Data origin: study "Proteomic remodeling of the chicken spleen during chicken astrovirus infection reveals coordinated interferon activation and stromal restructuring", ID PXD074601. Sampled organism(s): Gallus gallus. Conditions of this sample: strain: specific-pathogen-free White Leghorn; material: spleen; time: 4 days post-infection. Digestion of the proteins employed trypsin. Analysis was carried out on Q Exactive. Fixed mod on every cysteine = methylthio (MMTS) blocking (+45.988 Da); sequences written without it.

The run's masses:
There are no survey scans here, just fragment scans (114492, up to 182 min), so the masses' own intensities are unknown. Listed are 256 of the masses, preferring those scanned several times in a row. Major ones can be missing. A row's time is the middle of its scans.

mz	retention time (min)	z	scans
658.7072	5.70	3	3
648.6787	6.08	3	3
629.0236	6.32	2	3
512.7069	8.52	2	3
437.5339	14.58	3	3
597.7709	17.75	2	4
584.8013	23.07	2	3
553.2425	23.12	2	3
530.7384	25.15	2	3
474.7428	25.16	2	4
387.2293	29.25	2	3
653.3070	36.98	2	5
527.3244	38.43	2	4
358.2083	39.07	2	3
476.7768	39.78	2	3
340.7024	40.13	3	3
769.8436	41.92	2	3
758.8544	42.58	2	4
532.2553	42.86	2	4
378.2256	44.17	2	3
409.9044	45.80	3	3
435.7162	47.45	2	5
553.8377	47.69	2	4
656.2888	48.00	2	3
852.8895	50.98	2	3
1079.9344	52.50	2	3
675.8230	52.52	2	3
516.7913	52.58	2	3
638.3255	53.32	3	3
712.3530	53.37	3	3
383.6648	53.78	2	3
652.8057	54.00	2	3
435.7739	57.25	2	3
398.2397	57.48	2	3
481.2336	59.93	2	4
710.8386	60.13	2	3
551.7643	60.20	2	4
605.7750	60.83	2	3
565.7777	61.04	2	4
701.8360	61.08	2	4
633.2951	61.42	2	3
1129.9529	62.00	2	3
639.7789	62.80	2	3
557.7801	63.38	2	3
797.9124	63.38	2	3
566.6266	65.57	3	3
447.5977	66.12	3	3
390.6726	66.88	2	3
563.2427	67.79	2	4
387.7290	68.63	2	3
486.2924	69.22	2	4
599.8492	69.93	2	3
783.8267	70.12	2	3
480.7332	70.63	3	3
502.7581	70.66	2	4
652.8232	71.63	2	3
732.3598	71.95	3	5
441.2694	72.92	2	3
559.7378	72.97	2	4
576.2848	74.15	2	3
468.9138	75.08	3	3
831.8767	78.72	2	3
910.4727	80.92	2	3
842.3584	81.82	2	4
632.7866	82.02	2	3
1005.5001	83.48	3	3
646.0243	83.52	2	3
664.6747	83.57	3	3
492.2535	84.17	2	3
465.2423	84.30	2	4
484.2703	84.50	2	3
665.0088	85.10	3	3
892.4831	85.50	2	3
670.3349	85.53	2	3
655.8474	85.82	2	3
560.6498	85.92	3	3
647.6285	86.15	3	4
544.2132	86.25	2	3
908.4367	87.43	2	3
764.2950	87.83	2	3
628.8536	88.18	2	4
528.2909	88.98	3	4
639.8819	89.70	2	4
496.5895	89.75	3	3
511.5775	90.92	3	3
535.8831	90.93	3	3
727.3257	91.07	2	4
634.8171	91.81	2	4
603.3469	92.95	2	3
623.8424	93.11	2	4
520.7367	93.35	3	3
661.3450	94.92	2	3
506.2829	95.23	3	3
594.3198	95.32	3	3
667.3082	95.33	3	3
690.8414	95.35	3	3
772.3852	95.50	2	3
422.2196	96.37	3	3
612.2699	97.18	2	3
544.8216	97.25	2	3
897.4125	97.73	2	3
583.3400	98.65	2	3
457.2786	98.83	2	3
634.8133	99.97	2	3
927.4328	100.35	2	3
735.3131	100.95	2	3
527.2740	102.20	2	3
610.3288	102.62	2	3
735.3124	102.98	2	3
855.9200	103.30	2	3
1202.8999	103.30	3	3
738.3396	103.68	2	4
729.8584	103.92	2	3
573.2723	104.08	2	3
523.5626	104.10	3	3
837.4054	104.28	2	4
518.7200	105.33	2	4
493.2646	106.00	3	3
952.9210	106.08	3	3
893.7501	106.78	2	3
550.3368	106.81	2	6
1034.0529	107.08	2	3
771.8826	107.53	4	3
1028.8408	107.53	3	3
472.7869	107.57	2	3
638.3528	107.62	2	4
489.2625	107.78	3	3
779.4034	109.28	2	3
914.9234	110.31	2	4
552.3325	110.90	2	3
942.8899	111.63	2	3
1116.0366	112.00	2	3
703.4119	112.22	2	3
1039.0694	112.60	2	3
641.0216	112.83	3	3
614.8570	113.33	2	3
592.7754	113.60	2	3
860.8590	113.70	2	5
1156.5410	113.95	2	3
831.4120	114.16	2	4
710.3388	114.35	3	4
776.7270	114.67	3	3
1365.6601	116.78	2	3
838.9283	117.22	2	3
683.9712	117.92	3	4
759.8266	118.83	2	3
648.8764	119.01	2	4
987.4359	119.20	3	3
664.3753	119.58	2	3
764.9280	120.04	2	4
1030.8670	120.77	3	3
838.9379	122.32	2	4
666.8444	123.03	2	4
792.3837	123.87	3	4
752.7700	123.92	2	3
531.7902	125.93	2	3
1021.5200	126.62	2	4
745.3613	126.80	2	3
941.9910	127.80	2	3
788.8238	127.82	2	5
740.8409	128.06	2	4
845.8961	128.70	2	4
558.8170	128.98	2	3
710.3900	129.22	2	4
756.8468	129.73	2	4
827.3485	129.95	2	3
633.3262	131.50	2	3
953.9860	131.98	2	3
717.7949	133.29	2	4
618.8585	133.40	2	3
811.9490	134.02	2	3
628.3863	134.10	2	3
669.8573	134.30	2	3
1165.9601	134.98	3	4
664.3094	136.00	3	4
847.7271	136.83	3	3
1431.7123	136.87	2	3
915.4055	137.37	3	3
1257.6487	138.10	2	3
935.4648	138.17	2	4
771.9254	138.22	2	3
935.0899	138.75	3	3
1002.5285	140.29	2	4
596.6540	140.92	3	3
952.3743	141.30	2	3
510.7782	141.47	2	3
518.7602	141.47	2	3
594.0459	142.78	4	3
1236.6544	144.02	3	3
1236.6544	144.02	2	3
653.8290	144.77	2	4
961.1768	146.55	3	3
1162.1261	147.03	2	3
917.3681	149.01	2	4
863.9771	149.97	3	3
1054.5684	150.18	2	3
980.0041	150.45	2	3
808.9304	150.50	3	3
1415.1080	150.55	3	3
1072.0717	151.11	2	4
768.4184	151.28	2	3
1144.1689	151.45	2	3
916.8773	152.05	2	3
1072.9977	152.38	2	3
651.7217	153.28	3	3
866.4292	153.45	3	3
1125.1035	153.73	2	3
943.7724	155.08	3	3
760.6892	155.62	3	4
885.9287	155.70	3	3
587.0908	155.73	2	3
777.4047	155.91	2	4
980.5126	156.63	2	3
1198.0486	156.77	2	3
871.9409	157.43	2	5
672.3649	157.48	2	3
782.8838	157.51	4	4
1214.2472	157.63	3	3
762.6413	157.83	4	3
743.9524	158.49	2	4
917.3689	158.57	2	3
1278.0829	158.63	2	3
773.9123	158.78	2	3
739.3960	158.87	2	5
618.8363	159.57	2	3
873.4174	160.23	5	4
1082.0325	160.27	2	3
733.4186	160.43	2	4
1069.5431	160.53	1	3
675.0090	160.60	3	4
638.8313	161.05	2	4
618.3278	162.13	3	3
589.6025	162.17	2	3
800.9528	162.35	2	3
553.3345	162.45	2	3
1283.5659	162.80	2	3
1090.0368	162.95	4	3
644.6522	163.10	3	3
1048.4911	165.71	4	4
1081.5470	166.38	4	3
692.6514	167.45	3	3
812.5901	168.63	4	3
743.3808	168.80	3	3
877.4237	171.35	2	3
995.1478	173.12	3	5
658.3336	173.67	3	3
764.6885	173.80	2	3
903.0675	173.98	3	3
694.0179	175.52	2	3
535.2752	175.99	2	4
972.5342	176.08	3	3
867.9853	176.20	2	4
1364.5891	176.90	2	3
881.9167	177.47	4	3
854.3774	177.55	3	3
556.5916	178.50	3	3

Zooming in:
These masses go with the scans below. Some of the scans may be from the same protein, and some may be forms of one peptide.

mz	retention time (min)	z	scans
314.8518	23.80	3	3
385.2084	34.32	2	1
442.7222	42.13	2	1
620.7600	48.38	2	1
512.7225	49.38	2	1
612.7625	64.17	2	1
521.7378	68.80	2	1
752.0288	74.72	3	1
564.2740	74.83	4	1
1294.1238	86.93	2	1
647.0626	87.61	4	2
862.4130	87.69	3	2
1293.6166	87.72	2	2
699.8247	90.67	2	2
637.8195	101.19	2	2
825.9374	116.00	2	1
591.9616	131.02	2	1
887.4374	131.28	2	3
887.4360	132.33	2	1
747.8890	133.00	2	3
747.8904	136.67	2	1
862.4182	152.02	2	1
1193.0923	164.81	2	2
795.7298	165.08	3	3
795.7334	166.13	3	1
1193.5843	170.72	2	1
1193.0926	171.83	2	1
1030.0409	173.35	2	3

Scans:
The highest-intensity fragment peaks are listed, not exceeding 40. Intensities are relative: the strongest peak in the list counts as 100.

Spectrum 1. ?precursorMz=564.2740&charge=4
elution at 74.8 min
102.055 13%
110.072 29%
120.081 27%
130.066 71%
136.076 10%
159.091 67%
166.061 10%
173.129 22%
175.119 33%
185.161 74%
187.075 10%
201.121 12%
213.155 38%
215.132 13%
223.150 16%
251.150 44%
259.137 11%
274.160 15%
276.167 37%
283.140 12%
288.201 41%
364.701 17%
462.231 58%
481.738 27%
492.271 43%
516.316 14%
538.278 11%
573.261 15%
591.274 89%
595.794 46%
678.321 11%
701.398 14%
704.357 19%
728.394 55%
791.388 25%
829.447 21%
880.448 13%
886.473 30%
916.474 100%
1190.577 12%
Annotation:
| m/z | ion |
|---|---|
| 175.119 | y1 +R |
| 276.167 | y2 +T |
| 462.231 | y4 +GE |
| 591.274 | y5 +E |
| 704.357 | y6 +I |
| 791.388 | y7 +S |
| 251.150 | b2 +LH |
| 481.738 | b8^2+ |
| 538.278 | b9^2+ +I |
| 1190.577 | b10 +D |
| 595.794 | b10^2+ |
| 259.137 | y2-NH3 |
| 573.261 | y5-H2O |
| 102.055 | imm. E |
| 110.072 | imm. H |
| 159.091 | imm. W |
Ranked matches:
  LHKPENQDIDWSSIEGETR [99%]

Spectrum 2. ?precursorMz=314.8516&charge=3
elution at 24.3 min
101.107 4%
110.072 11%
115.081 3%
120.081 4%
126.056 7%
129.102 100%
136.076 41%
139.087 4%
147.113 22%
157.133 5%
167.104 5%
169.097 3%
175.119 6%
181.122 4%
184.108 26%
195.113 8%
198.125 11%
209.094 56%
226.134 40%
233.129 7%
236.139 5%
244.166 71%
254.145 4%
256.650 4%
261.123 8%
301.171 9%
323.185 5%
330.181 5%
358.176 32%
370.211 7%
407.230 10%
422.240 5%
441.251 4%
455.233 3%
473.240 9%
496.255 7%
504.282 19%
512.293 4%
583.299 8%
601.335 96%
Annotation:
| m/z | ion |
|---|---|
| 147.113 | y1 +K |
| 244.166 | y2 +P |
| 407.230 | y3 +Y |
| 504.282 | y4 +P |
| 601.335 | y5 +P |
| 301.171 | y5^2+ |
| 422.240 | y7^2+ +NK |
| 129.102 | y1-H2O |
| 195.113 | int PP |
| 233.129 | int PY-CO |
| 261.123 | int PY |
| 358.176 | int PPY |
| 455.233 | int PPYP |
| 101.107 | imm. K |
| 136.076 | imm. Y |
Ranked matches:
  VNKPPYPK [99%]

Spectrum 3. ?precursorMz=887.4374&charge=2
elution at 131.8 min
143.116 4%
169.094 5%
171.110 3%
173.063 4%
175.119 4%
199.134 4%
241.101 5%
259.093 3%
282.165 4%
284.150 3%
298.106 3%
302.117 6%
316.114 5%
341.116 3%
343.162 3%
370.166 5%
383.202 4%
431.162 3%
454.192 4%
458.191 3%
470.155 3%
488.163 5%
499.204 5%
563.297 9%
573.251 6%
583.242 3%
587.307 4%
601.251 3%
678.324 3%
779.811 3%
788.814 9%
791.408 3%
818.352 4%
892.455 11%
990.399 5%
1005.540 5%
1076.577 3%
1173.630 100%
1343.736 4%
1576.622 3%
Annotation:
| m/z | ion |
|---|---|
| 175.119 | y1 +R |
| 563.297 | y5 |
| 678.324 | y6 +D |
| 791.408 | y7 +I |
| 892.455 | y8 +T |
| 1005.540 | y9 +I |
| 1076.577 | y10 +A |
| 1173.630 | y11 +P |
| 1343.736 | y13 +GI |
| 488.163 | b5 |
| 601.251 | b6 +I |
| 470.155 | b5-H2O |
| 573.251 | a6 |
| 259.093 | int EE |
| 316.114 | int EEG |
Ranked matches:
  GDEEGIPAITIDMSGLR [99%]

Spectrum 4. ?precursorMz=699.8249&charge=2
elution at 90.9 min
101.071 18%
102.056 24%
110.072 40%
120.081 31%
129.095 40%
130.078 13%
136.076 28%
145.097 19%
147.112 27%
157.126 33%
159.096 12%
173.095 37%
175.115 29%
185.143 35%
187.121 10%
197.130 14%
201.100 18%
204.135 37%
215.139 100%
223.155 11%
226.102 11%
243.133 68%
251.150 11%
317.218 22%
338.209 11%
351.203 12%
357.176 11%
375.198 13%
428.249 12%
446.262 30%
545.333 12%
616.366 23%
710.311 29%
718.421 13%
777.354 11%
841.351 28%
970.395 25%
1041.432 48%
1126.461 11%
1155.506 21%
Annotation:
| m/z | ion |
|---|---|
| 147.112 | y1 +K |
| 204.135 | y2 +G |
| 317.218 | y3 +L |
| 446.262 | y4 +E |
| 545.333 | y5 +V |
| 616.366 | y6 +A |
| 243.133 | b2 +LE |
| 357.176 | b3 +N |
| 428.249 | y4-H2O |
| 215.139 | a2 |
| 102.056 | imm. E |
| 136.076 | imm. Y |
Ranked matches:
  LENCNYAVELGK [90%]
  IENCNYAVELGK [10%]

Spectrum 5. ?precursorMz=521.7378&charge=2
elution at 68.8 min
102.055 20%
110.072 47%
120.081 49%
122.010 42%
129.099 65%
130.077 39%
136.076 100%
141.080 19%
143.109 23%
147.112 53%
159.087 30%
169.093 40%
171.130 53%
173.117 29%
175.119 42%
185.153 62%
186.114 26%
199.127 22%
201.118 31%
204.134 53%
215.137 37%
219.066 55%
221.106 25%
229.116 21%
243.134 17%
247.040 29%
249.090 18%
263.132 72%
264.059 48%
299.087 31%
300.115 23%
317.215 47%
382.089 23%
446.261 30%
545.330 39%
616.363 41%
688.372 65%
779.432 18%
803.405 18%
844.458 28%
Compared with scan 4, this peptide measures about 356.17 Da lighter. The peaks in common include that scan's y1, y2, y3, y4, y5 and y6.
Annotation:
| m/z | ion |
|---|---|
| 147.112 | y1 +K |
| 204.134 | y2 +G |
| 317.215 | y3 +L |
| 446.261 | y4 +E |
| 545.330 | y5 +V |
| 616.363 | y6 +A |
| 779.432 | y7 +Y |
| 122.010 | a1 |
| 102.055 | imm. E |
| 136.076 | imm. Y |
Ranked matches:
  CNYAVELGK [99%]

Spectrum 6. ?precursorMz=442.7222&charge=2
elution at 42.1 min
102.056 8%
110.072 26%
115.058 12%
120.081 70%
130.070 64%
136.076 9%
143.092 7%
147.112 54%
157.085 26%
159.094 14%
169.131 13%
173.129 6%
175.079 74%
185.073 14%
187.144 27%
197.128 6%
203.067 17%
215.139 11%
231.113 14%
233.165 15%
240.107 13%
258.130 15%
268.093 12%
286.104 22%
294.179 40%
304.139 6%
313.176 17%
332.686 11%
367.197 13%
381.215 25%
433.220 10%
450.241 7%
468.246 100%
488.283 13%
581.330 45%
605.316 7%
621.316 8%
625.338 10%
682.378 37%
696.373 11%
Annotation:
| m/z | ion |
|---|---|
| 147.112 | y1 +K |
| 294.179 | y2 +F |
| 381.215 | y3 +S |
| 468.246 | y4 +S |
| 581.330 | y5 +I |
| 682.378 | y6 +T |
| 203.067 | b2 +DS |
| 332.686 | y6-H2O^2+ |
| 286.104 | b3-H2O |
| 187.144 | int TI-CO |
| 197.128 | int TI-H2O |
| 215.139 | int TI |
| 120.081 | imm. F |
Ranked matches:
  DSTISSFK [99%]

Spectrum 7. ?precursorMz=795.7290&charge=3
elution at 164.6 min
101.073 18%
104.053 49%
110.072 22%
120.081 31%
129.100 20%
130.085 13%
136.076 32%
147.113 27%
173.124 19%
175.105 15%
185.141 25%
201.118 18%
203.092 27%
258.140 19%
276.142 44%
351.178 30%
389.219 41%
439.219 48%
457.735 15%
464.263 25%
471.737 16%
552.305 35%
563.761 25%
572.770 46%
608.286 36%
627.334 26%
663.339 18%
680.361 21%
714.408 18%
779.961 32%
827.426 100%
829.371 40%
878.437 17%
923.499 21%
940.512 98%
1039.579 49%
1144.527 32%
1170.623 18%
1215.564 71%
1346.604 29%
Annotation:
| m/z | ion |
|---|---|
| 147.113 | y1 +K |
| 439.219 | y3 +YE |
| 552.305 | y4 +L |
| 680.361 | y5 +Q |
| 827.426 | y6 +F |
| 940.512 | y7 +I |
| 1039.579 | y8 +V |
| 1170.623 | y9 +M |
| 351.178 | b3 +VNH |
| 464.263 | b4 +L |
| 471.737 | b8^2+ |
| 1144.527 | b10 +SD |
| 572.770 | b10^2+ |
| 1215.564 | b11 +A |
| 608.286 | b11^2+ |
| 1346.604 | b12 +M |
| 130.085 | y1-NH3 |
| 663.339 | y5-NH3 |
| 563.761 | b10-H2O^2+ |
| 389.219 | int IFQ |
| 104.053 | imm. M |
| 110.072 | imm. H |
| 120.081 | imm. F |
| 136.076 | imm. Y |
Ranked matches:
  VNHLYSDLSDAMVIFQLYEK [99%]

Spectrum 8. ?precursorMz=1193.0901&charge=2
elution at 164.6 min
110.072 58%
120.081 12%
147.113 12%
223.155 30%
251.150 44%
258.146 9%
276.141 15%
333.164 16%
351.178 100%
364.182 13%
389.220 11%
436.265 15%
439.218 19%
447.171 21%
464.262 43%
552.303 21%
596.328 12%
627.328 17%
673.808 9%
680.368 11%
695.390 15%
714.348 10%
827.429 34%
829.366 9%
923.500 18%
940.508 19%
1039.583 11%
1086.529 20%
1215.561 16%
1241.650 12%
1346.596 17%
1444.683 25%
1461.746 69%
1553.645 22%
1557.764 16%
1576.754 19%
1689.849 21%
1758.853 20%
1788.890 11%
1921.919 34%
Same neutral mass as scan 7, in a different charge state and at about the same time. Recurring here: scan 7's b12, y1, y3, y4, y5, y6, y7 and y8.
Annotation:
| m/z | ion |
|---|---|
| 147.113 | y1 +K |
| 439.218 | y3 +YE |
| 552.303 | y4 +L |
| 680.368 | y5 +Q |
| 827.429 | y6 +F |
| 940.508 | y7 +I |
| 1039.583 | y8 +V |
| 1241.650 | y10 +AM |
| 1758.853 | y15 |
| 1921.919 | y16 +Y |
| 1086.529 | y18^2+ +HL |
| 351.178 | b3 +VNH |
| 464.262 | b4 +L |
| 627.328 | b5 +Y |
| 714.348 | b6 +S |
| 1215.561 | b11 |
| 1346.596 | b12 +M |
| 673.808 | b12^2+ |
| 258.146 | y2-H2O |
| 923.500 | y7-NH3 |
| 333.164 | b3-H2O |
| 436.265 | a4 |
| 223.155 | int HL-CO |
| 251.150 | int HL |
| 389.220 | int IFQ |
| 110.072 | imm. H |
| 120.081 | imm. F |
Ranked matches:
  VNHLYSDLSDAMVIFQLYEK [99%]

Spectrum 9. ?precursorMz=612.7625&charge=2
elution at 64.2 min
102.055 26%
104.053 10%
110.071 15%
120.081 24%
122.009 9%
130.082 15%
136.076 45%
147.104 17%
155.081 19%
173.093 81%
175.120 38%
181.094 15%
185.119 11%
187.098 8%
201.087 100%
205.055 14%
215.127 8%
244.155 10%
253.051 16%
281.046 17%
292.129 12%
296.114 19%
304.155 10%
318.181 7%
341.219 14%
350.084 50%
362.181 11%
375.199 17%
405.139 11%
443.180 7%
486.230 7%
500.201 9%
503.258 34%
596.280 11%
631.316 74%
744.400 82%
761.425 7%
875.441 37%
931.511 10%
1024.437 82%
Annotation:
| m/z | ion |
|---|---|
| 175.120 | y1 +R |
| 375.199 | y3 +AE |
| 503.258 | y4 +Q |
| 631.316 | y5 +Q |
| 744.400 | y6 +L |
| 875.441 | y7 +M |
| 1024.437 | y8 +C |
| 201.087 | b2 +AE |
| 350.084 | b3 +C |
| 486.230 | y4-NH3 |
| 173.093 | a2 |
| 253.051 | int CM-CO |
| 281.046 | int CM |
| 102.055 | imm. E |
| 104.053 | imm. M |
Ranked matches:
  AECMLQQAER [99%]

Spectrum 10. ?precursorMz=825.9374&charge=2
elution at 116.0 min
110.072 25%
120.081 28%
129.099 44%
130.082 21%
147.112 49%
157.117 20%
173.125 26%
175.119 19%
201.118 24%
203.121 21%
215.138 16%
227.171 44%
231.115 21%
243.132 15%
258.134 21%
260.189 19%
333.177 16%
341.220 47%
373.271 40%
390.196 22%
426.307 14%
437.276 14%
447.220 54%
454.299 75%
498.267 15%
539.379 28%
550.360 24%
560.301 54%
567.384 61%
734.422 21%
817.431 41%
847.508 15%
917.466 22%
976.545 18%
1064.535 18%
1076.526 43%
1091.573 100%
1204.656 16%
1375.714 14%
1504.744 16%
Annotation:
| m/z | ion |
|---|---|
| 147.112 | y1 +K |
| 333.177 | y3 +GE |
| 390.196 | y4 +G |
| 447.220 | y5 +G |
| 560.301 | y6 +I |
| 917.466 | y9 +LED |
| 734.422 | b6 |
| 847.508 | b7 +L |
| 976.545 | b8 +E |
| 1091.573 | b9 +D |
| 1204.656 | b10 +I |
| 1375.714 | b13 +GGG |
| 1504.744 | b14 +E |
| 817.431 | p-NH3^2+ |
Ranked matches:
  RYTLSILEDIGGGEK [99%]

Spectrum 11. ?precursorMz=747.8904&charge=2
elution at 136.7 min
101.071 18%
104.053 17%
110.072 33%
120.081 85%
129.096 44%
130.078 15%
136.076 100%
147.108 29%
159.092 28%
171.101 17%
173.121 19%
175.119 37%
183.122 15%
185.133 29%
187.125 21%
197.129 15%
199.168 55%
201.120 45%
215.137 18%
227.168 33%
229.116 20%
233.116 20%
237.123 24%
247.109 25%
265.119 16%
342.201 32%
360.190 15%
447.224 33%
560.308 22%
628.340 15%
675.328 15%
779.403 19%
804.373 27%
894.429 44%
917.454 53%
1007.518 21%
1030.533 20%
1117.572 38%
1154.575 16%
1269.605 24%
Relative to scan 10, the neutral mass is about 156.09 Da lighter. Shared peaks include scan 10's y5, y6 and y9.
Annotation:
| m/z | ion |
|---|---|
| 447.224 | y5 |
| 560.308 | y6 +I |
| 675.328 | y7 +D |
| 804.373 | y8 +E |
| 917.454 | y9 +L |
| 1030.533 | y10 +I |
| 1117.572 | y11 +S |
| 265.119 | b2 +YT |
| 247.109 | b2-H2O |
| 360.190 | b3-H2O |
| 237.123 | a2 |
| 136.076 | imm. Y |
Ranked matches:
  YTLSILEDIGGGEK [99%]

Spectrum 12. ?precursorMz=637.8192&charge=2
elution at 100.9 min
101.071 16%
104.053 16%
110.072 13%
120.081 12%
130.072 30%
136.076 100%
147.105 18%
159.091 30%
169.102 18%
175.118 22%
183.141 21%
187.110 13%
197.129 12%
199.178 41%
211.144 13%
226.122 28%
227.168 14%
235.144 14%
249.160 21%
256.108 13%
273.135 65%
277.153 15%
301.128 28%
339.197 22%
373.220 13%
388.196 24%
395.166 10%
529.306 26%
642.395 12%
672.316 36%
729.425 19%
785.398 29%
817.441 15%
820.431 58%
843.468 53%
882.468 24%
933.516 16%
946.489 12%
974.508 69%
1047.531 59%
Annotation:
| m/z | ion |
|---|---|
| 175.118 | y1 +R |
| 373.220 | y3 +TP |
| 529.306 | y5 +GV |
| 642.395 | y6 +L |
| 729.425 | y7 +S |
| 843.468 | y8 +N |
| 974.508 | y9 +M |
| 301.128 | b2 +NW |
| 273.135 | a2 |
| 104.053 | imm. M |
| 159.091 | imm. W |
Ranked matches:
  NWMNSLGVTPR [99%]

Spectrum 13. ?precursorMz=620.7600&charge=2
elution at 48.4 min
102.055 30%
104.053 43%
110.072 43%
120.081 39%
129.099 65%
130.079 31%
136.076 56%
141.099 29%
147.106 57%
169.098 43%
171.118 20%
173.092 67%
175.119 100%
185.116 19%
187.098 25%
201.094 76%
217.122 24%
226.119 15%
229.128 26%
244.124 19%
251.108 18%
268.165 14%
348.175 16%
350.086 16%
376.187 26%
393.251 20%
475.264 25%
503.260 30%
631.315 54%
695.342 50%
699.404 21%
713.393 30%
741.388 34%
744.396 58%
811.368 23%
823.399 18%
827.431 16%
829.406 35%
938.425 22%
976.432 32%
Against scan 9, the neutral mass is about 15.99 Da heavier. The peaks in common include that scan's b3, y1, y4, y5 and y6.
Annotation:
| m/z | ion |
|---|---|
| 175.119 | y1 +R |
| 503.260 | y4 +QAE |
| 631.315 | y5 +Q |
| 744.396 | y6 +L |
| 350.086 | b3 +AEC |
| 827.431 | y7-CH4SO |
| 976.432 | y8-CH4SO |
| 173.092 | a2 |
| 102.055 | imm. E |
| 104.053 | imm. M |
Ranked matches:
  AECM(ox)LQQAER [99%]

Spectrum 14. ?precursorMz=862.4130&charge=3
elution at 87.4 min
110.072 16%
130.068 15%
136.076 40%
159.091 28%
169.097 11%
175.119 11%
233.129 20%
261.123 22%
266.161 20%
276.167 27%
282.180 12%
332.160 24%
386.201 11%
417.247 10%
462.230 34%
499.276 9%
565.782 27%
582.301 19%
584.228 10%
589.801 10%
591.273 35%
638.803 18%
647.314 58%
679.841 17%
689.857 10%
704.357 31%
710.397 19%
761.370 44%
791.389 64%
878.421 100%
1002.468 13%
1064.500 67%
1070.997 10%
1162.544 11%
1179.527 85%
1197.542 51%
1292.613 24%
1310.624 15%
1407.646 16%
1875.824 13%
Compared with scan 1, this peptide measures about 331.15 Da heavier. Recurring here: that scan's y1, y2, y4, y5, y6 and y7. Moved by the same mass, divided by the ion's charge: scan 1's b2 to 582.301 (b5 here), b8^2+ to 647.314 (b11^2+ here), b10^2+ to 761.370 (b13^2+ here).
Annotation:
| m/z | ion |
|---|---|
| 175.119 | y1 +R |
| 276.167 | y2 +T |
| 462.230 | y4 +GE |
| 591.273 | y5 +E |
| 704.357 | y6 +I |
| 791.389 | y7 +S |
| 878.421 | y8 +S |
| 1064.500 | y9 +W |
| 1179.527 | y10 +D |
| 1292.613 | y11 +I |
| 1407.646 | y12 +D |
| 1875.824 | y16 |
| 1002.468 | y17^2+ +K |
| 1070.997 | y18^2+ +H |
| 261.123 | b2 +YP |
| 332.160 | b3 +A |
| 582.301 | b5 +LH |
| 710.397 | b6 +K |
| 589.801 | b10^2+ |
| 647.314 | b11^2+ +D |
| 761.370 | b13^2+ +ID |
| 638.803 | b11-NH3^2+ |
| 1197.542 | b21-NH3^2+ |
| 233.129 | a2 |
| 169.097 | int PA |
| 266.161 | int HK |
| 282.180 | int PAL |
| 584.228 | int PENQD |
| 110.072 | imm. H |
| 136.076 | imm. Y |
| 159.091 | imm. W |
Ranked matches:
  YPALHKPENQDIDWSSIEGETR [99%]

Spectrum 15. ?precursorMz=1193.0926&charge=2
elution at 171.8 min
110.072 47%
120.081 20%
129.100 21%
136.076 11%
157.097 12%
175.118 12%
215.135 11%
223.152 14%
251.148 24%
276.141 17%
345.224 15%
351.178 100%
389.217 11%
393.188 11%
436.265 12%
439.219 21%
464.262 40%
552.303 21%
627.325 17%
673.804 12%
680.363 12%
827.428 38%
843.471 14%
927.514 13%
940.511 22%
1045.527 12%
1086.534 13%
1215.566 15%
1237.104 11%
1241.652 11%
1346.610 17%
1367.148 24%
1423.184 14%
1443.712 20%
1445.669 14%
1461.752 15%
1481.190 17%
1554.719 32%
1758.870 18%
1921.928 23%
The same precursor as scan 8, but 7 min later. Recurring here: scan 8's y4, y5, y6, y7, y10, y15, y16 and y18^2+.
Annotation:
| m/z | ion |
|---|---|
| 439.219 | y3 +YEK |
| 552.303 | y4 +L |
| 680.363 | y5 +Q |
| 827.428 | y6 +F |
| 940.511 | y7 +I |
| 1241.652 | y10 +AMV |
| 1443.712 | y12 +SD |
| 1758.870 | y15 +SDL |
| 1921.928 | y16 +Y |
| 1086.534 | y18^2+ +HL |
| 351.178 | b3 +VNH |
| 464.262 | b4 +L |
| 627.325 | b5 +Y |
| 1215.566 | b11 |
| 1346.610 | b12 +M |
| 673.804 | b12^2+ |
| 1445.669 | b13 +V |
| 436.265 | a4 |
| 251.148 | int HL |
| 389.217 | int IFQ |
| 110.072 | imm. H |
| 120.081 | imm. F |
| 136.076 | imm. Y |
Ranked matches:
  VNHLYSDLSDAMVIFQLYEK [99%]

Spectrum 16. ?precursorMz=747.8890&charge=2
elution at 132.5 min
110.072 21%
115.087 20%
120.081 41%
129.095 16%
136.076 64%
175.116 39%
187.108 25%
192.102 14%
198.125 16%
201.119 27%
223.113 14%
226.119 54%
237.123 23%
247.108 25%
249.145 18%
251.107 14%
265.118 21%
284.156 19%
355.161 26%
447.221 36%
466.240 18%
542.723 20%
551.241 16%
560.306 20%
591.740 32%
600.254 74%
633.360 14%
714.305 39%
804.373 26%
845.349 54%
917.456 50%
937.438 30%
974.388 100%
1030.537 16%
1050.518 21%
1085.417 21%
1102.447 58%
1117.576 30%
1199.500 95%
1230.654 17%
Same precursor as scan 11, but 4 min earlier. The peaks in common include scan 11's b2, y5, y6, y8, y9, y10 and y11.
Annotation:
| m/z | ion |
|---|---|
| 447.221 | y5 |
| 560.306 | y6 +I |
| 804.373 | y8 +ED |
| 917.456 | y9 +L |
| 1030.537 | y10 +I |
| 1117.576 | y11 +S |
| 1230.654 | y12 +L |
| 265.118 | b2 +YT |
| 247.108 | b2-H2O |
| 237.123 | a2 |
| 136.076 | imm. Y |
Ranked matches:
  YTLSILEDIGGGEK [99%]

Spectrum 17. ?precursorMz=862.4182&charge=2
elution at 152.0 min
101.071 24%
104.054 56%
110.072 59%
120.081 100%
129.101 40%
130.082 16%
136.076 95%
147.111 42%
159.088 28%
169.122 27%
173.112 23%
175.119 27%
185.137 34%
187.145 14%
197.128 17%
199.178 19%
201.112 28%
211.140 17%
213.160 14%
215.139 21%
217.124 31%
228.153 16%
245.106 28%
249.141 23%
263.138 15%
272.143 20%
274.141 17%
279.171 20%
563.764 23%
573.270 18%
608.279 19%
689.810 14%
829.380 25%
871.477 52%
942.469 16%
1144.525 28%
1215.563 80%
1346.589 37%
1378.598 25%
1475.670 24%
Against scan 7, the neutral mass is about 661.34 Da lighter. The peaks in common include scan 7's b10, b11, b11^2+ and b12. Shifted by that mass: that scan's y7 to 279.171 (y2 here).
Annotation:
| m/z | ion |
|---|---|
| 279.171 | y2 +IF |
| 829.380 | b7 |
| 942.469 | b8 +L |
| 1144.525 | b10 +SD |
| 1215.563 | b11 +A |
| 608.279 | b11^2+ |
| 1346.589 | b12 +M |
| 563.764 | b10-H2O^2+ |
| 213.160 | int VI |
| 104.054 | imm. M |
| 110.072 | imm. H |
| 120.081 | imm. F |
| 136.076 | imm. Y |
Ranked matches:
  VNHLYSDLSDAMVIF [75%]

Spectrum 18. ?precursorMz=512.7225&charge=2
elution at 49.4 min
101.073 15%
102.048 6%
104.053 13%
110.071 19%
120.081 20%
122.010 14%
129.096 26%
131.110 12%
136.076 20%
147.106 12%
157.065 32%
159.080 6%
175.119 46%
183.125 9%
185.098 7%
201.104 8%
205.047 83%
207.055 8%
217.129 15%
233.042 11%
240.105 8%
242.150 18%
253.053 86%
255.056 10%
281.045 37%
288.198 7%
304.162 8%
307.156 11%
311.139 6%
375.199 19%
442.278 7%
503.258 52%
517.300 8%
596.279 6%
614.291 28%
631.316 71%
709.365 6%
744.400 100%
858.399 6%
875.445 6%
Compared with scan 9, the neutral mass is about 200.08 Da lighter. Shared peaks include scan 9's y1, y3, y4, y5, y6 and y7.
Annotation:
| m/z | ion |
|---|---|
| 175.119 | y1 +R |
| 304.162 | y2 +E |
| 375.199 | y3 +A |
| 503.258 | y4 +Q |
| 631.316 | y5 +Q |
| 744.400 | y6 +L |
| 875.445 | y7 +M |
| 281.045 | b2 +CM |
| 614.291 | y5-NH3 |
| 307.156 | y5-H2O^2+ |
| 122.010 | a1 |
| 253.053 | a2 |
| 242.150 | int LQ |
| 104.053 | imm. M |
Ranked matches:
  CMLQQAER [99%]

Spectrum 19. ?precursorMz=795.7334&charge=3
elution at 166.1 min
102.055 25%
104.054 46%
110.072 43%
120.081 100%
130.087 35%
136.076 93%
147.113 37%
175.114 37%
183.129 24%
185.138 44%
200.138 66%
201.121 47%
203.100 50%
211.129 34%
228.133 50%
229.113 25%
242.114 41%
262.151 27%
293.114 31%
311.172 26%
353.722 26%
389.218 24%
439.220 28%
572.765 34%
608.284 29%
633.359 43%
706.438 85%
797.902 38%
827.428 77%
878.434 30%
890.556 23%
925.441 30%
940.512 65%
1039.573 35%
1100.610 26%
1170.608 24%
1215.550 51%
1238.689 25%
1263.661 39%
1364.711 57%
Same neutral mass as scan 15, at another charge, but 6 min earlier. Shared peaks include scan 15's b11, y3, y6 and y7.
Annotation:
| m/z | ion |
|---|---|
| 147.113 | y1 +K |
| 439.220 | y3 +YE |
| 827.428 | y6 +FQL |
| 940.512 | y7 +I |
| 1039.573 | y8 +V |
| 1170.608 | y9 +M |
| 572.765 | b10^2+ |
| 1215.550 | b11 +A |
| 608.284 | b11^2+ |
| 130.087 | y1-NH3 |
| 925.441 | b8-NH3 |
| 201.121 | int LS |
| 293.114 | int YE |
| 389.218 | int IFQ |
| 102.055 | imm. E |
| 104.054 | imm. M |
| 110.072 | imm. H |
| 120.081 | imm. F |
| 136.076 | imm. Y |
Ranked matches:
  VNHLYSDLSDAMVIFQLYEK [90%]

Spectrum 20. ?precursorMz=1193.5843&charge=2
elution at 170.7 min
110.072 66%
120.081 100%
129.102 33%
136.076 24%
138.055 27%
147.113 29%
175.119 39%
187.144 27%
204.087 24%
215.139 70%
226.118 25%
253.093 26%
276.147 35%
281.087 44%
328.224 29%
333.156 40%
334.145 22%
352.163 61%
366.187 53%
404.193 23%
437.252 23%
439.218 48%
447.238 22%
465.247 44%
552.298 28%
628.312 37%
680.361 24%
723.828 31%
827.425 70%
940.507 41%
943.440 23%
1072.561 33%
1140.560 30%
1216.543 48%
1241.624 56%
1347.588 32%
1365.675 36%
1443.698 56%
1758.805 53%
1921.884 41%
Against scan 19, the neutral mass is about 0.98 Da heavier. The peaks in common include scan 19's y1, y3, y6 and y7. Moved by the same mass: scan 19's b11 to 1216.543.
Annotation:
| m/z | ion |
|---|---|
| 147.113 | y1 +K |
| 439.218 | y3 +YE |
| 552.298 | y4 +L |
| 680.361 | y5 +Q |
| 827.425 | y6 +F |
| 940.507 | y7 +I |
| 1443.698 | y12 |
| 352.163 | b3 +VN(deam)H |
| 465.247 | b4 +L |
| 628.312 | b5 +Y |
| 943.440 | b8 +SDL |
| 1216.543 | b11 +SDA |
| 1347.588 | b12 +M |
| 723.828 | b13^2+ +V |
| 129.102 | y1-H2O |
| 334.145 | b3-H2O |
| 447.238 | b4-H2O |
| 437.252 | a4 |
| 253.093 | int N(deam)H |
| 110.072 | imm. H |
| 120.081 | imm. F |
| 136.076 | imm. Y |
Ranked matches:
  VN(deam)HLYSDLSDAMVIFQLYEK [95%]

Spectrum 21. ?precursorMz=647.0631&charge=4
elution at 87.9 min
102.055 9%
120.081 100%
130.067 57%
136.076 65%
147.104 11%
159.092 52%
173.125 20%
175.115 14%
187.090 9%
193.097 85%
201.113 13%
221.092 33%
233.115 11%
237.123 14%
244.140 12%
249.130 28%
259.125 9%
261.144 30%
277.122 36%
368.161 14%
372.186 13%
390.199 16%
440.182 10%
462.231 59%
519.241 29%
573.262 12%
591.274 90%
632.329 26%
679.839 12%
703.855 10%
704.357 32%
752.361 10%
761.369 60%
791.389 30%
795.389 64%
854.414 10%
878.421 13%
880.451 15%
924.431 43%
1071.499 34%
Same neutral mass as scan 14, at another charge and at about the same time. Shared peaks include that scan's b13^2+, y4, y5, y6, y7 and y8.
Annotation:
| m/z | ion |
|---|---|
| 462.231 | y4 |
| 591.274 | y5 +E |
| 704.357 | y6 +I |
| 791.389 | y7 +S |
| 878.421 | y8 +S |
| 703.855 | b12^2+ |
| 761.369 | b13^2+ +D |
| 854.414 | b14^2+ +W |
| 573.262 | y5-H2O |
| 752.361 | b13-H2O^2+ |
| 102.055 | imm. E |
| 136.076 | imm. Y |
| 159.092 | imm. W |
Ranked matches:
  YPALHKPENQDIDWSSIEGETR [90%]
Probably co-isolated: GYFEYIEENK (2+), giving b2 221.092, b3 368.161, y3 390.199, y4 519.241, y5 632.329, y6 795.389, y7 924.431, y8 1071.499

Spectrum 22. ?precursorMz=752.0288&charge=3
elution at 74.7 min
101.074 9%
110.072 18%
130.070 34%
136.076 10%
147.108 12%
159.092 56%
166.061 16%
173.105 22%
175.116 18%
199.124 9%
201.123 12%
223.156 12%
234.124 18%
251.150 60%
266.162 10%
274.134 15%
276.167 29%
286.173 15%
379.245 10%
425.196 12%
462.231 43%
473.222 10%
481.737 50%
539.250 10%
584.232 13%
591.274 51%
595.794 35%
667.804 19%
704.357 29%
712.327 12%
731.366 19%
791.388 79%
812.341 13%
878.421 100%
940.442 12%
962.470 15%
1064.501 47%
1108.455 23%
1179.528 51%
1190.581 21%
Same neutral mass as scan 1, in a different charge state and at about the same time. Shared peaks include that scan's b8^2+, b10, b10^2+, y2, y4, y5, y6 and y7.
Annotation:
| m/z | ion |
|---|---|
| 276.167 | y2 +TR |
| 462.231 | y4 +GE |
| 591.274 | y5 +E |
| 704.357 | y6 +I |
| 791.388 | y7 +S |
| 878.421 | y8 +S |
| 1064.501 | y9 +W |
| 1179.528 | y10 +D |
| 251.150 | b2 +LH |
| 379.245 | b3 +K |
| 962.470 | b8 |
| 481.737 | b8^2+ |
| 1190.581 | b10 +ID |
| 595.794 | b10^2+ |
| 473.222 | b8-NH3^2+ |
| 223.156 | a2 |
| 201.123 | int SI |
| 266.162 | int HK |
| 584.232 | int PENQD |
| 110.072 | imm. H |
| 159.092 | imm. W |
Ranked matches:
  LHKPENQDIDWSSIEGETR [99%]

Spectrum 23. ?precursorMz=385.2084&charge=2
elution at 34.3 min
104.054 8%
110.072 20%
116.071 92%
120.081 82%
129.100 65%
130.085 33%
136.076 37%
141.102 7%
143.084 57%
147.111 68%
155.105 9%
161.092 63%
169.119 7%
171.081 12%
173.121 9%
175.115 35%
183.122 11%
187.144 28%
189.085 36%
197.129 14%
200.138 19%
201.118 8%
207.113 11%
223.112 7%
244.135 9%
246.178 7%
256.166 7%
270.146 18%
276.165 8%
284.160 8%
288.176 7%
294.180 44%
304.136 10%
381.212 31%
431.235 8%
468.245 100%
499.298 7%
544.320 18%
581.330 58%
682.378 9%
Compared with scan 6, this peptide measures about 115.03 Da lighter. Shared peaks include that scan's y1, y2, y3, y4, y5 and y6.
Annotation:
| m/z | ion |
|---|---|
| 147.111 | y1 +K |
| 294.180 | y2 +F |
| 381.212 | y3 +S |
| 468.245 | y4 +S |
| 581.330 | y5 +I |
| 682.378 | y6 +T |
| 189.085 | b2 +ST |
| 130.085 | y1-NH3 |
| 284.160 | b3-H2O |
| 161.092 | a2 |
| 120.081 | imm. F |
Ranked matches:
  STISSFK [99%]

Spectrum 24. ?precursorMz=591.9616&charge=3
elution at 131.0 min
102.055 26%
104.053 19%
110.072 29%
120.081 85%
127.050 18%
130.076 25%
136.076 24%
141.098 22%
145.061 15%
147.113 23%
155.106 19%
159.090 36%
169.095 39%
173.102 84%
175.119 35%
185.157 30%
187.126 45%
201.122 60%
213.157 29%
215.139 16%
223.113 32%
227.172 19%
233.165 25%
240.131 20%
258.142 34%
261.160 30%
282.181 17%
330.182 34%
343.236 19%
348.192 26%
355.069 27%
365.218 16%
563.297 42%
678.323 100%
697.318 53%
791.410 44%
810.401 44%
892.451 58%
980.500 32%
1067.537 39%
Same neutral mass as scan 3, at another charge. Recurring here: scan 3's y1, y5, y6, y7 and y8.
Annotation:
| m/z | ion |
|---|---|
| 175.119 | y1 +R |
| 563.297 | y5 |
| 678.323 | y6 +D |
| 791.410 | y7 +I |
| 892.451 | y8 +T |
| 145.061 | a2 |
| 282.181 | int IPA |
| 102.055 | imm. E |
| 104.053 | imm. M |
Ranked matches:
  GDEEGIPAITIDMSGLR [90%]
Probably co-isolated: ISGLIYEETR (2+), giving b2 201.122, y5 697.318, y6 810.401, y8 980.500, y9 1067.537

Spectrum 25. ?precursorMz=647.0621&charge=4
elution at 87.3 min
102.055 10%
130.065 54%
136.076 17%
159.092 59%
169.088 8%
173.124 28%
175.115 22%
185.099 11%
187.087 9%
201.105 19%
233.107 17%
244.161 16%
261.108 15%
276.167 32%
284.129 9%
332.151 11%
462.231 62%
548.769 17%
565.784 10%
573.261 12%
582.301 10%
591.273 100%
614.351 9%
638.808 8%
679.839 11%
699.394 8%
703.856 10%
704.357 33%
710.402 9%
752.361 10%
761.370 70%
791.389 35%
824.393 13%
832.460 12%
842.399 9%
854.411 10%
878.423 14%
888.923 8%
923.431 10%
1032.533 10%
The same neutral mass as scan 14, in a different charge state and at about the same time. The peaks in common include that scan's b6, b13^2+, y2, y4, y5, y6, y7 and y8.
Annotation:
| m/z | ion |
|---|---|
| 276.167 | y2 +TR |
| 462.231 | y4 +GE |
| 591.273 | y5 +E |
| 704.357 | y6 +I |
| 791.389 | y7 +S |
| 878.423 | y8 +S |
| 582.301 | b5 |
| 710.402 | b6 +K |
| 703.856 | b12^2+ |
| 761.370 | b13^2+ +D |
| 854.411 | b14^2+ +W |
| 573.261 | y5-H2O |
| 1032.533 | b9-H2O |
| 752.361 | b13-H2O^2+ |
| 888.923 | b15-H2O^2+ |
| 102.055 | imm. E |
| 136.076 | imm. Y |
| 159.092 | imm. W |
Ranked matches:
  YPALHKPENQDIDWSSIEGETR [90%]

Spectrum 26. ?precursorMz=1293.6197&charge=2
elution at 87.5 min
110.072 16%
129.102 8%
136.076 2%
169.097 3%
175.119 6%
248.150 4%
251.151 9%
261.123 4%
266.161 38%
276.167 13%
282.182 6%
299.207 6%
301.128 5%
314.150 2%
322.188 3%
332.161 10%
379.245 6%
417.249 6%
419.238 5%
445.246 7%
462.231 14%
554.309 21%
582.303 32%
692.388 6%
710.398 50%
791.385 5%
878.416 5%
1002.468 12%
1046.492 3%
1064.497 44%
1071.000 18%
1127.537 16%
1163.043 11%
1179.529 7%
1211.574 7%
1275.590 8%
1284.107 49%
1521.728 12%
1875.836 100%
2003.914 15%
Annotation:
| m/z | ion |
|---|---|
| 175.119 | y1 +R |
| 276.167 | y2 +T |
| 462.231 | y4 +GE |
| 791.385 | y7 +SIE |
| 878.416 | y8 +S |
| 1064.497 | y9 +W |
| 1179.529 | y10 +D |
| 1875.836 | y16 |
| 2003.914 | y17 +K |
| 1002.468 | y17^2+ |
| 1071.000 | y18^2+ +H |
| 1127.537 | y19^2+ +L |
| 1163.043 | y20^2+ +A |
| 1211.574 | y21^2+ +P |
| 261.123 | b2 +YP |
| 332.161 | b3 +A |
| 445.246 | b4 +L |
| 582.303 | b5 +H |
| 710.398 | b6 +K |
| 1521.728 | b13 |
| 1046.492 | y9-H2O |
| 314.150 | b3-H2O |
| 692.388 | b6-H2O |
| 417.249 | a4 |
| 554.309 | a5 |
| 1284.107 | p-H2O^2+ |
| 169.097 | int PA |
| 251.151 | int LH |
| 266.161 | int HK |
| 282.182 | int PAL |
| 322.188 | int ALH |
| 379.245 | int LHK |
| 419.238 | int PALH |
| 110.072 | imm. H |
| 136.076 | imm. Y |
Ranked matches:
  YPALHKPENQDIDWSSIEGETR picked at isotope +1 [99%]

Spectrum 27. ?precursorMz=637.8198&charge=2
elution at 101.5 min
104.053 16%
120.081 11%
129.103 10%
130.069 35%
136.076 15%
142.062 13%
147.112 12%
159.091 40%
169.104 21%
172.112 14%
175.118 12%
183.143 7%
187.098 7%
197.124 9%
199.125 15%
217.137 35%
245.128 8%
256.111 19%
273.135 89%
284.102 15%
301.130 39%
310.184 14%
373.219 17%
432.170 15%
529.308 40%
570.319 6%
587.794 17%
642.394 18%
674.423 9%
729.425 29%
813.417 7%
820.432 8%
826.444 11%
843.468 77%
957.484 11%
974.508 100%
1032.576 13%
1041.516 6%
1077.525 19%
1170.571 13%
The same precursor as scan 12. Recurring here: scan 12's b2, y1, y3, y5, y6, y7, y8 and y9.
Annotation:
| m/z | ion |
|---|---|
| 175.118 | y1 +R |
| 373.219 | y3 +TP |
| 529.308 | y5 +GV |
| 642.394 | y6 +L |
| 729.425 | y7 +S |
| 843.468 | y8 +N |
| 974.508 | y9 +M |
| 301.130 | b2 +NW |
| 432.170 | b3 +M |
| 826.444 | y8-NH3 |
| 957.484 | y9-NH3 |
| 284.102 | b2-NH3 |
| 273.135 | a2 |
| 104.053 | imm. M |
| 159.091 | imm. W |
Ranked matches:
  NWMNSLGVTPR [99%]

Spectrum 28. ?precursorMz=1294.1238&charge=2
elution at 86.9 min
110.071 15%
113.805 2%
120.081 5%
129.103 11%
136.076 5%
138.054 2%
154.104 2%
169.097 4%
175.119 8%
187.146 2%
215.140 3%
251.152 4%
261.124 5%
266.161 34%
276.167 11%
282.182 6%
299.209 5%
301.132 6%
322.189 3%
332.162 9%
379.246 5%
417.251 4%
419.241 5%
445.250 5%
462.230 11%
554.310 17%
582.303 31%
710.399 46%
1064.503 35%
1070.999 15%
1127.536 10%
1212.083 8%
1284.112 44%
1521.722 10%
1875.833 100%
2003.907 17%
Annotation:
| m/z | ion |
|---|---|
| 175.119 | y1 +R |
| 276.167 | y2 +T |
| 462.230 | y4 +GE |
| 1064.503 | y9 |
| 1875.833 | y16 |
| 1070.999 | y18^2+ +HK |
| 1127.536 | y19^2+ +L |
| 261.124 | b2 +YP |
| 332.162 | b3 +A |
| 582.303 | b5 +LH |
| 710.399 | b6 +K |
| 1521.722 | b13 |
| 554.310 | a5 |
| 1284.112 | p-H2O^2+ |
| 169.097 | int PA |
| 251.152 | int LH |
| 266.161 | int HK |
| 282.182 | int PAL |
| 322.189 | int ALH |
| 379.246 | int LHK |
| 419.241 | int PALH |
| 110.071 | imm. H |
| 136.076 | imm. Y |
Ranked matches:
  YPALHKPENQDIDWSSIEGETR picked at isotope +2 [90%]

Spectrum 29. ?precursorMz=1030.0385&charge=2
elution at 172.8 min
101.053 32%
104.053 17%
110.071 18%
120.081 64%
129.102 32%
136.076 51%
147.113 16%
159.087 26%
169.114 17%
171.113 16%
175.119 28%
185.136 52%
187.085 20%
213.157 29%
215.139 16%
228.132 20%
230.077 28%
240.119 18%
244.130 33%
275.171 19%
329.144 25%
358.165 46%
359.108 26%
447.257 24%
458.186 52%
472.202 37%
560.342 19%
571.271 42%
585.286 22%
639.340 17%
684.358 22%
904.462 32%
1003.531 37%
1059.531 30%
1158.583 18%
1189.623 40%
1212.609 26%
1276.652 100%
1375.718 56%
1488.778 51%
Annotation:
| m/z | ion |
|---|---|
| 147.113 | y1 +K |
| 275.171 | y3 +AG |
| 447.257 | y5 +TA |
| 560.342 | y6 +L |
| 904.462 | y9 +NET |
| 1003.531 | y10 +V |
| 1189.623 | y11 +W |
| 1276.652 | y12 +S |
| 1375.718 | y13 +V |
| 1488.778 | y14 +I |
| 329.144 | b3 +VND |
| 458.186 | b4 +E |
| 571.271 | b5 +I |
| 684.358 | b6 +I |
| 129.102 | y1-H2O |
| 215.139 | int TL |
| 230.077 | int ND |
| 244.130 | int TAA |
| 472.202 | int NDEI |
Ranked matches:
  VNDEIIVSWVNETLTAAGK [99%]

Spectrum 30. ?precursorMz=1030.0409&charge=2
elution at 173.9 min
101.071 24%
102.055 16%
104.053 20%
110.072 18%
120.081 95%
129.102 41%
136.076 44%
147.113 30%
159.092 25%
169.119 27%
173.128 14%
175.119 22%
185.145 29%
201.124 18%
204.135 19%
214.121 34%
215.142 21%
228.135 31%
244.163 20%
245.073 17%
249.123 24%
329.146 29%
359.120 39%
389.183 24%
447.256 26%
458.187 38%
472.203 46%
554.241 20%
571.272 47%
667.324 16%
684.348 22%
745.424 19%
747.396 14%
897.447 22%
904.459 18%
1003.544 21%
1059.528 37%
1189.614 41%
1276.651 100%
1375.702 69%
The same precursor as scan 29. Shared peaks include that scan's b6, y1, y5, y9, y10, y11, y12 and y13.
Annotation:
| m/z | ion |
|---|---|
| 147.113 | y1 +K |
| 204.135 | y2 +G |
| 447.256 | y5 +TAA |
| 904.459 | y9 |
| 1003.544 | y10 +V |
| 1189.614 | y11 +W |
| 1276.651 | y12 +S |
| 1375.702 | y13 +V |
| 214.121 | b2 +VN |
| 329.146 | b3 +D |
| 458.187 | b4 +E |
| 571.272 | b5 +I |
| 684.348 | b6 +I |
| 129.102 | y1-H2O |
| 554.241 | b5-NH3 |
| 667.324 | b6-NH3 |
| 359.120 | int NDE |
| 472.203 | int NDEI |
| 102.055 | imm. E |
| 159.092 | imm. W |
Ranked matches:
  VNDEIIVSWVNETLTAAGK [99%]

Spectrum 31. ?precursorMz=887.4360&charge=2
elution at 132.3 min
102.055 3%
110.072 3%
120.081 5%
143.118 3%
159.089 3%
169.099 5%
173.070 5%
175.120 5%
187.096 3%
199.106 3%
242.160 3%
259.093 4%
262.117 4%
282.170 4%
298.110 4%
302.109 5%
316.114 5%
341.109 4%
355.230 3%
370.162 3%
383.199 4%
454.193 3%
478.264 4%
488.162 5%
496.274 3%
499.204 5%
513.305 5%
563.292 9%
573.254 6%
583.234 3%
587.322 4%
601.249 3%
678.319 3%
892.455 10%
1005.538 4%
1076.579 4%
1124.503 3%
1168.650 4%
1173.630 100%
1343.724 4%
Same precursor as scan 3. Recurring here: scan 3's y1, y5, y6, y8, y9, y10, y11 and y13.
Annotation:
| m/z | ion |
|---|---|
| 175.120 | y1 +R |
| 563.292 | y5 |
| 678.319 | y6 +D |
| 892.455 | y8 +TI |
| 1005.538 | y9 +I |
| 1076.579 | y10 +A |
| 1173.630 | y11 +P |
| 587.322 | y11^2+ |
| 1343.724 | y13 +GI |
| 488.162 | b5 |
| 601.249 | b6 +I |
| 583.234 | b6-H2O |
| 573.254 | a6 |
| 259.093 | int EE |
| 316.114 | int EEG |
| 102.055 | imm. E |
Ranked matches:
  GDEEGIPAITIDMSGLR [99%]

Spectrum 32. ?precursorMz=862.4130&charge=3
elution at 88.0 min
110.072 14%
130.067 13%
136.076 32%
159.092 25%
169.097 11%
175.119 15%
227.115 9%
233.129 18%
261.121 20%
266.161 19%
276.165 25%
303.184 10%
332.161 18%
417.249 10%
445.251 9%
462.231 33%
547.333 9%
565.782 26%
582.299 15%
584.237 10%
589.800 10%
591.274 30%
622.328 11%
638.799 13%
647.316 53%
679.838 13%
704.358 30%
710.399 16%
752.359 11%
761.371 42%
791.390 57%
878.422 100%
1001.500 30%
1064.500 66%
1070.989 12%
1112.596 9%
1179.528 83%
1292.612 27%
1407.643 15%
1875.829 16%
Same precursor as scan 14. The peaks in common include that scan's y6, y7, y8, y9, y10, y11, y12 and y16.
Annotation:
| m/z | ion |
|---|---|
| 175.119 | y1 +R |
| 276.165 | y2 +T |
| 462.231 | y4 +GE |
| 591.274 | y5 +E |
| 704.358 | y6 +I |
| 791.390 | y7 +S |
| 878.422 | y8 +S |
| 1064.500 | y9 +W |
| 1179.528 | y10 +D |
| 1292.612 | y11 +I |
| 1407.643 | y12 +D |
| 1875.829 | y16 |
| 261.121 | b2 +YP |
| 332.161 | b3 +A |
| 582.299 | b5 +LH |
| 710.399 | b6 +K |
| 589.800 | b10^2+ |
| 647.316 | b11^2+ +D |
| 761.371 | b13^2+ +ID |
| 638.799 | b11-NH3^2+ |
| 752.359 | b13-H2O^2+ |
| 233.129 | a2 |
| 169.097 | int PA |
| 266.161 | int HK |
| 547.333 | int PALHK |
| 110.072 | imm. H |
| 136.076 | imm. Y |
| 159.092 | imm. W |
Ranked matches:
  YPALHKPENQDIDWSSIEGETR [99%]

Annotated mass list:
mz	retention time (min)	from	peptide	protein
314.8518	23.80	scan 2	VNKPPYPK	LCP1
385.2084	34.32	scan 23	STISSFK	LCP1
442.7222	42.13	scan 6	DSTISSFK	LCP1
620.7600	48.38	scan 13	AECM(ox)LQQAER	LCP1
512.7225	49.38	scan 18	CMLQQAER	LCP1
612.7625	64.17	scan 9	AECMLQQAER	LCP1
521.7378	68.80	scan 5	CNYAVELGK	LCP1
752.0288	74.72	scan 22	LHKPENQDIDWSSIEGETR	LCP1
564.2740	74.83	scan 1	LHKPENQDIDWSSIEGETR	LCP1
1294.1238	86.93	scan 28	YPALHKPENQDIDWSSIEGETR picked at isotope +2	LCP1
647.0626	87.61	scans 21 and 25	YPALHKPENQDIDWSSIEGETR	LCP1
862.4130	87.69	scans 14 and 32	YPALHKPENQDIDWSSIEGETR	LCP1
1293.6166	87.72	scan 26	YPALHKPENQDIDWSSIEGETR picked at isotope +1	LCP1
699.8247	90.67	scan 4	LENCNYAVELGK	LCP1
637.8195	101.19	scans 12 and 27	NWMNSLGVTPR	LCP1
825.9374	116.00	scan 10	RYTLSILEDIGGGEK	LCP1
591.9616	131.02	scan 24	GDEEGIPAITIDMSGLR	LCP1
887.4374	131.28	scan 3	GDEEGIPAITIDMSGLR	LCP1
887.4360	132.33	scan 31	GDEEGIPAITIDMSGLR	LCP1
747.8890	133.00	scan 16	YTLSILEDIGGGEK	LCP1
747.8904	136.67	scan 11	YTLSILEDIGGGEK	LCP1
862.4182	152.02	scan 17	VNHLYSDLSDAMVIF (uncertain)	LCP1, if the peptide is right
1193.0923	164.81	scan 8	VNHLYSDLSDAMVIFQLYEK	LCP1
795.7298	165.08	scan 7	VNHLYSDLSDAMVIFQLYEK	LCP1
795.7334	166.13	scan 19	VNHLYSDLSDAMVIFQLYEK	LCP1
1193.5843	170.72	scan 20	VN(deam)HLYSDLSDAMVIFQLYEK	LCP1
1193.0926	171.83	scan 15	VNHLYSDLSDAMVIFQLYEK	LCP1
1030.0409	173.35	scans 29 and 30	VNDEIIVSWVNETLTAAGK	LCP1

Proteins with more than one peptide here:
- Scans 1, 2, 3, 4, 5, 6, 7, 8, 9, 10, 11, 12, 13, 14, 15, 16, 18, 19, 20, 21, 22, 23, 24, 25, 26, 27, 28, 29, 30, 31 and 32: 15 peptides of Lymphocyte cytosolic protein 1 (LCP1, A0A8V0XLM7). These scans cover residues 346-362, 370-379, 410-431, 438-468, 478-485, 493-504 and 537-578 of its 663 residues. Scan 17 may belong here too.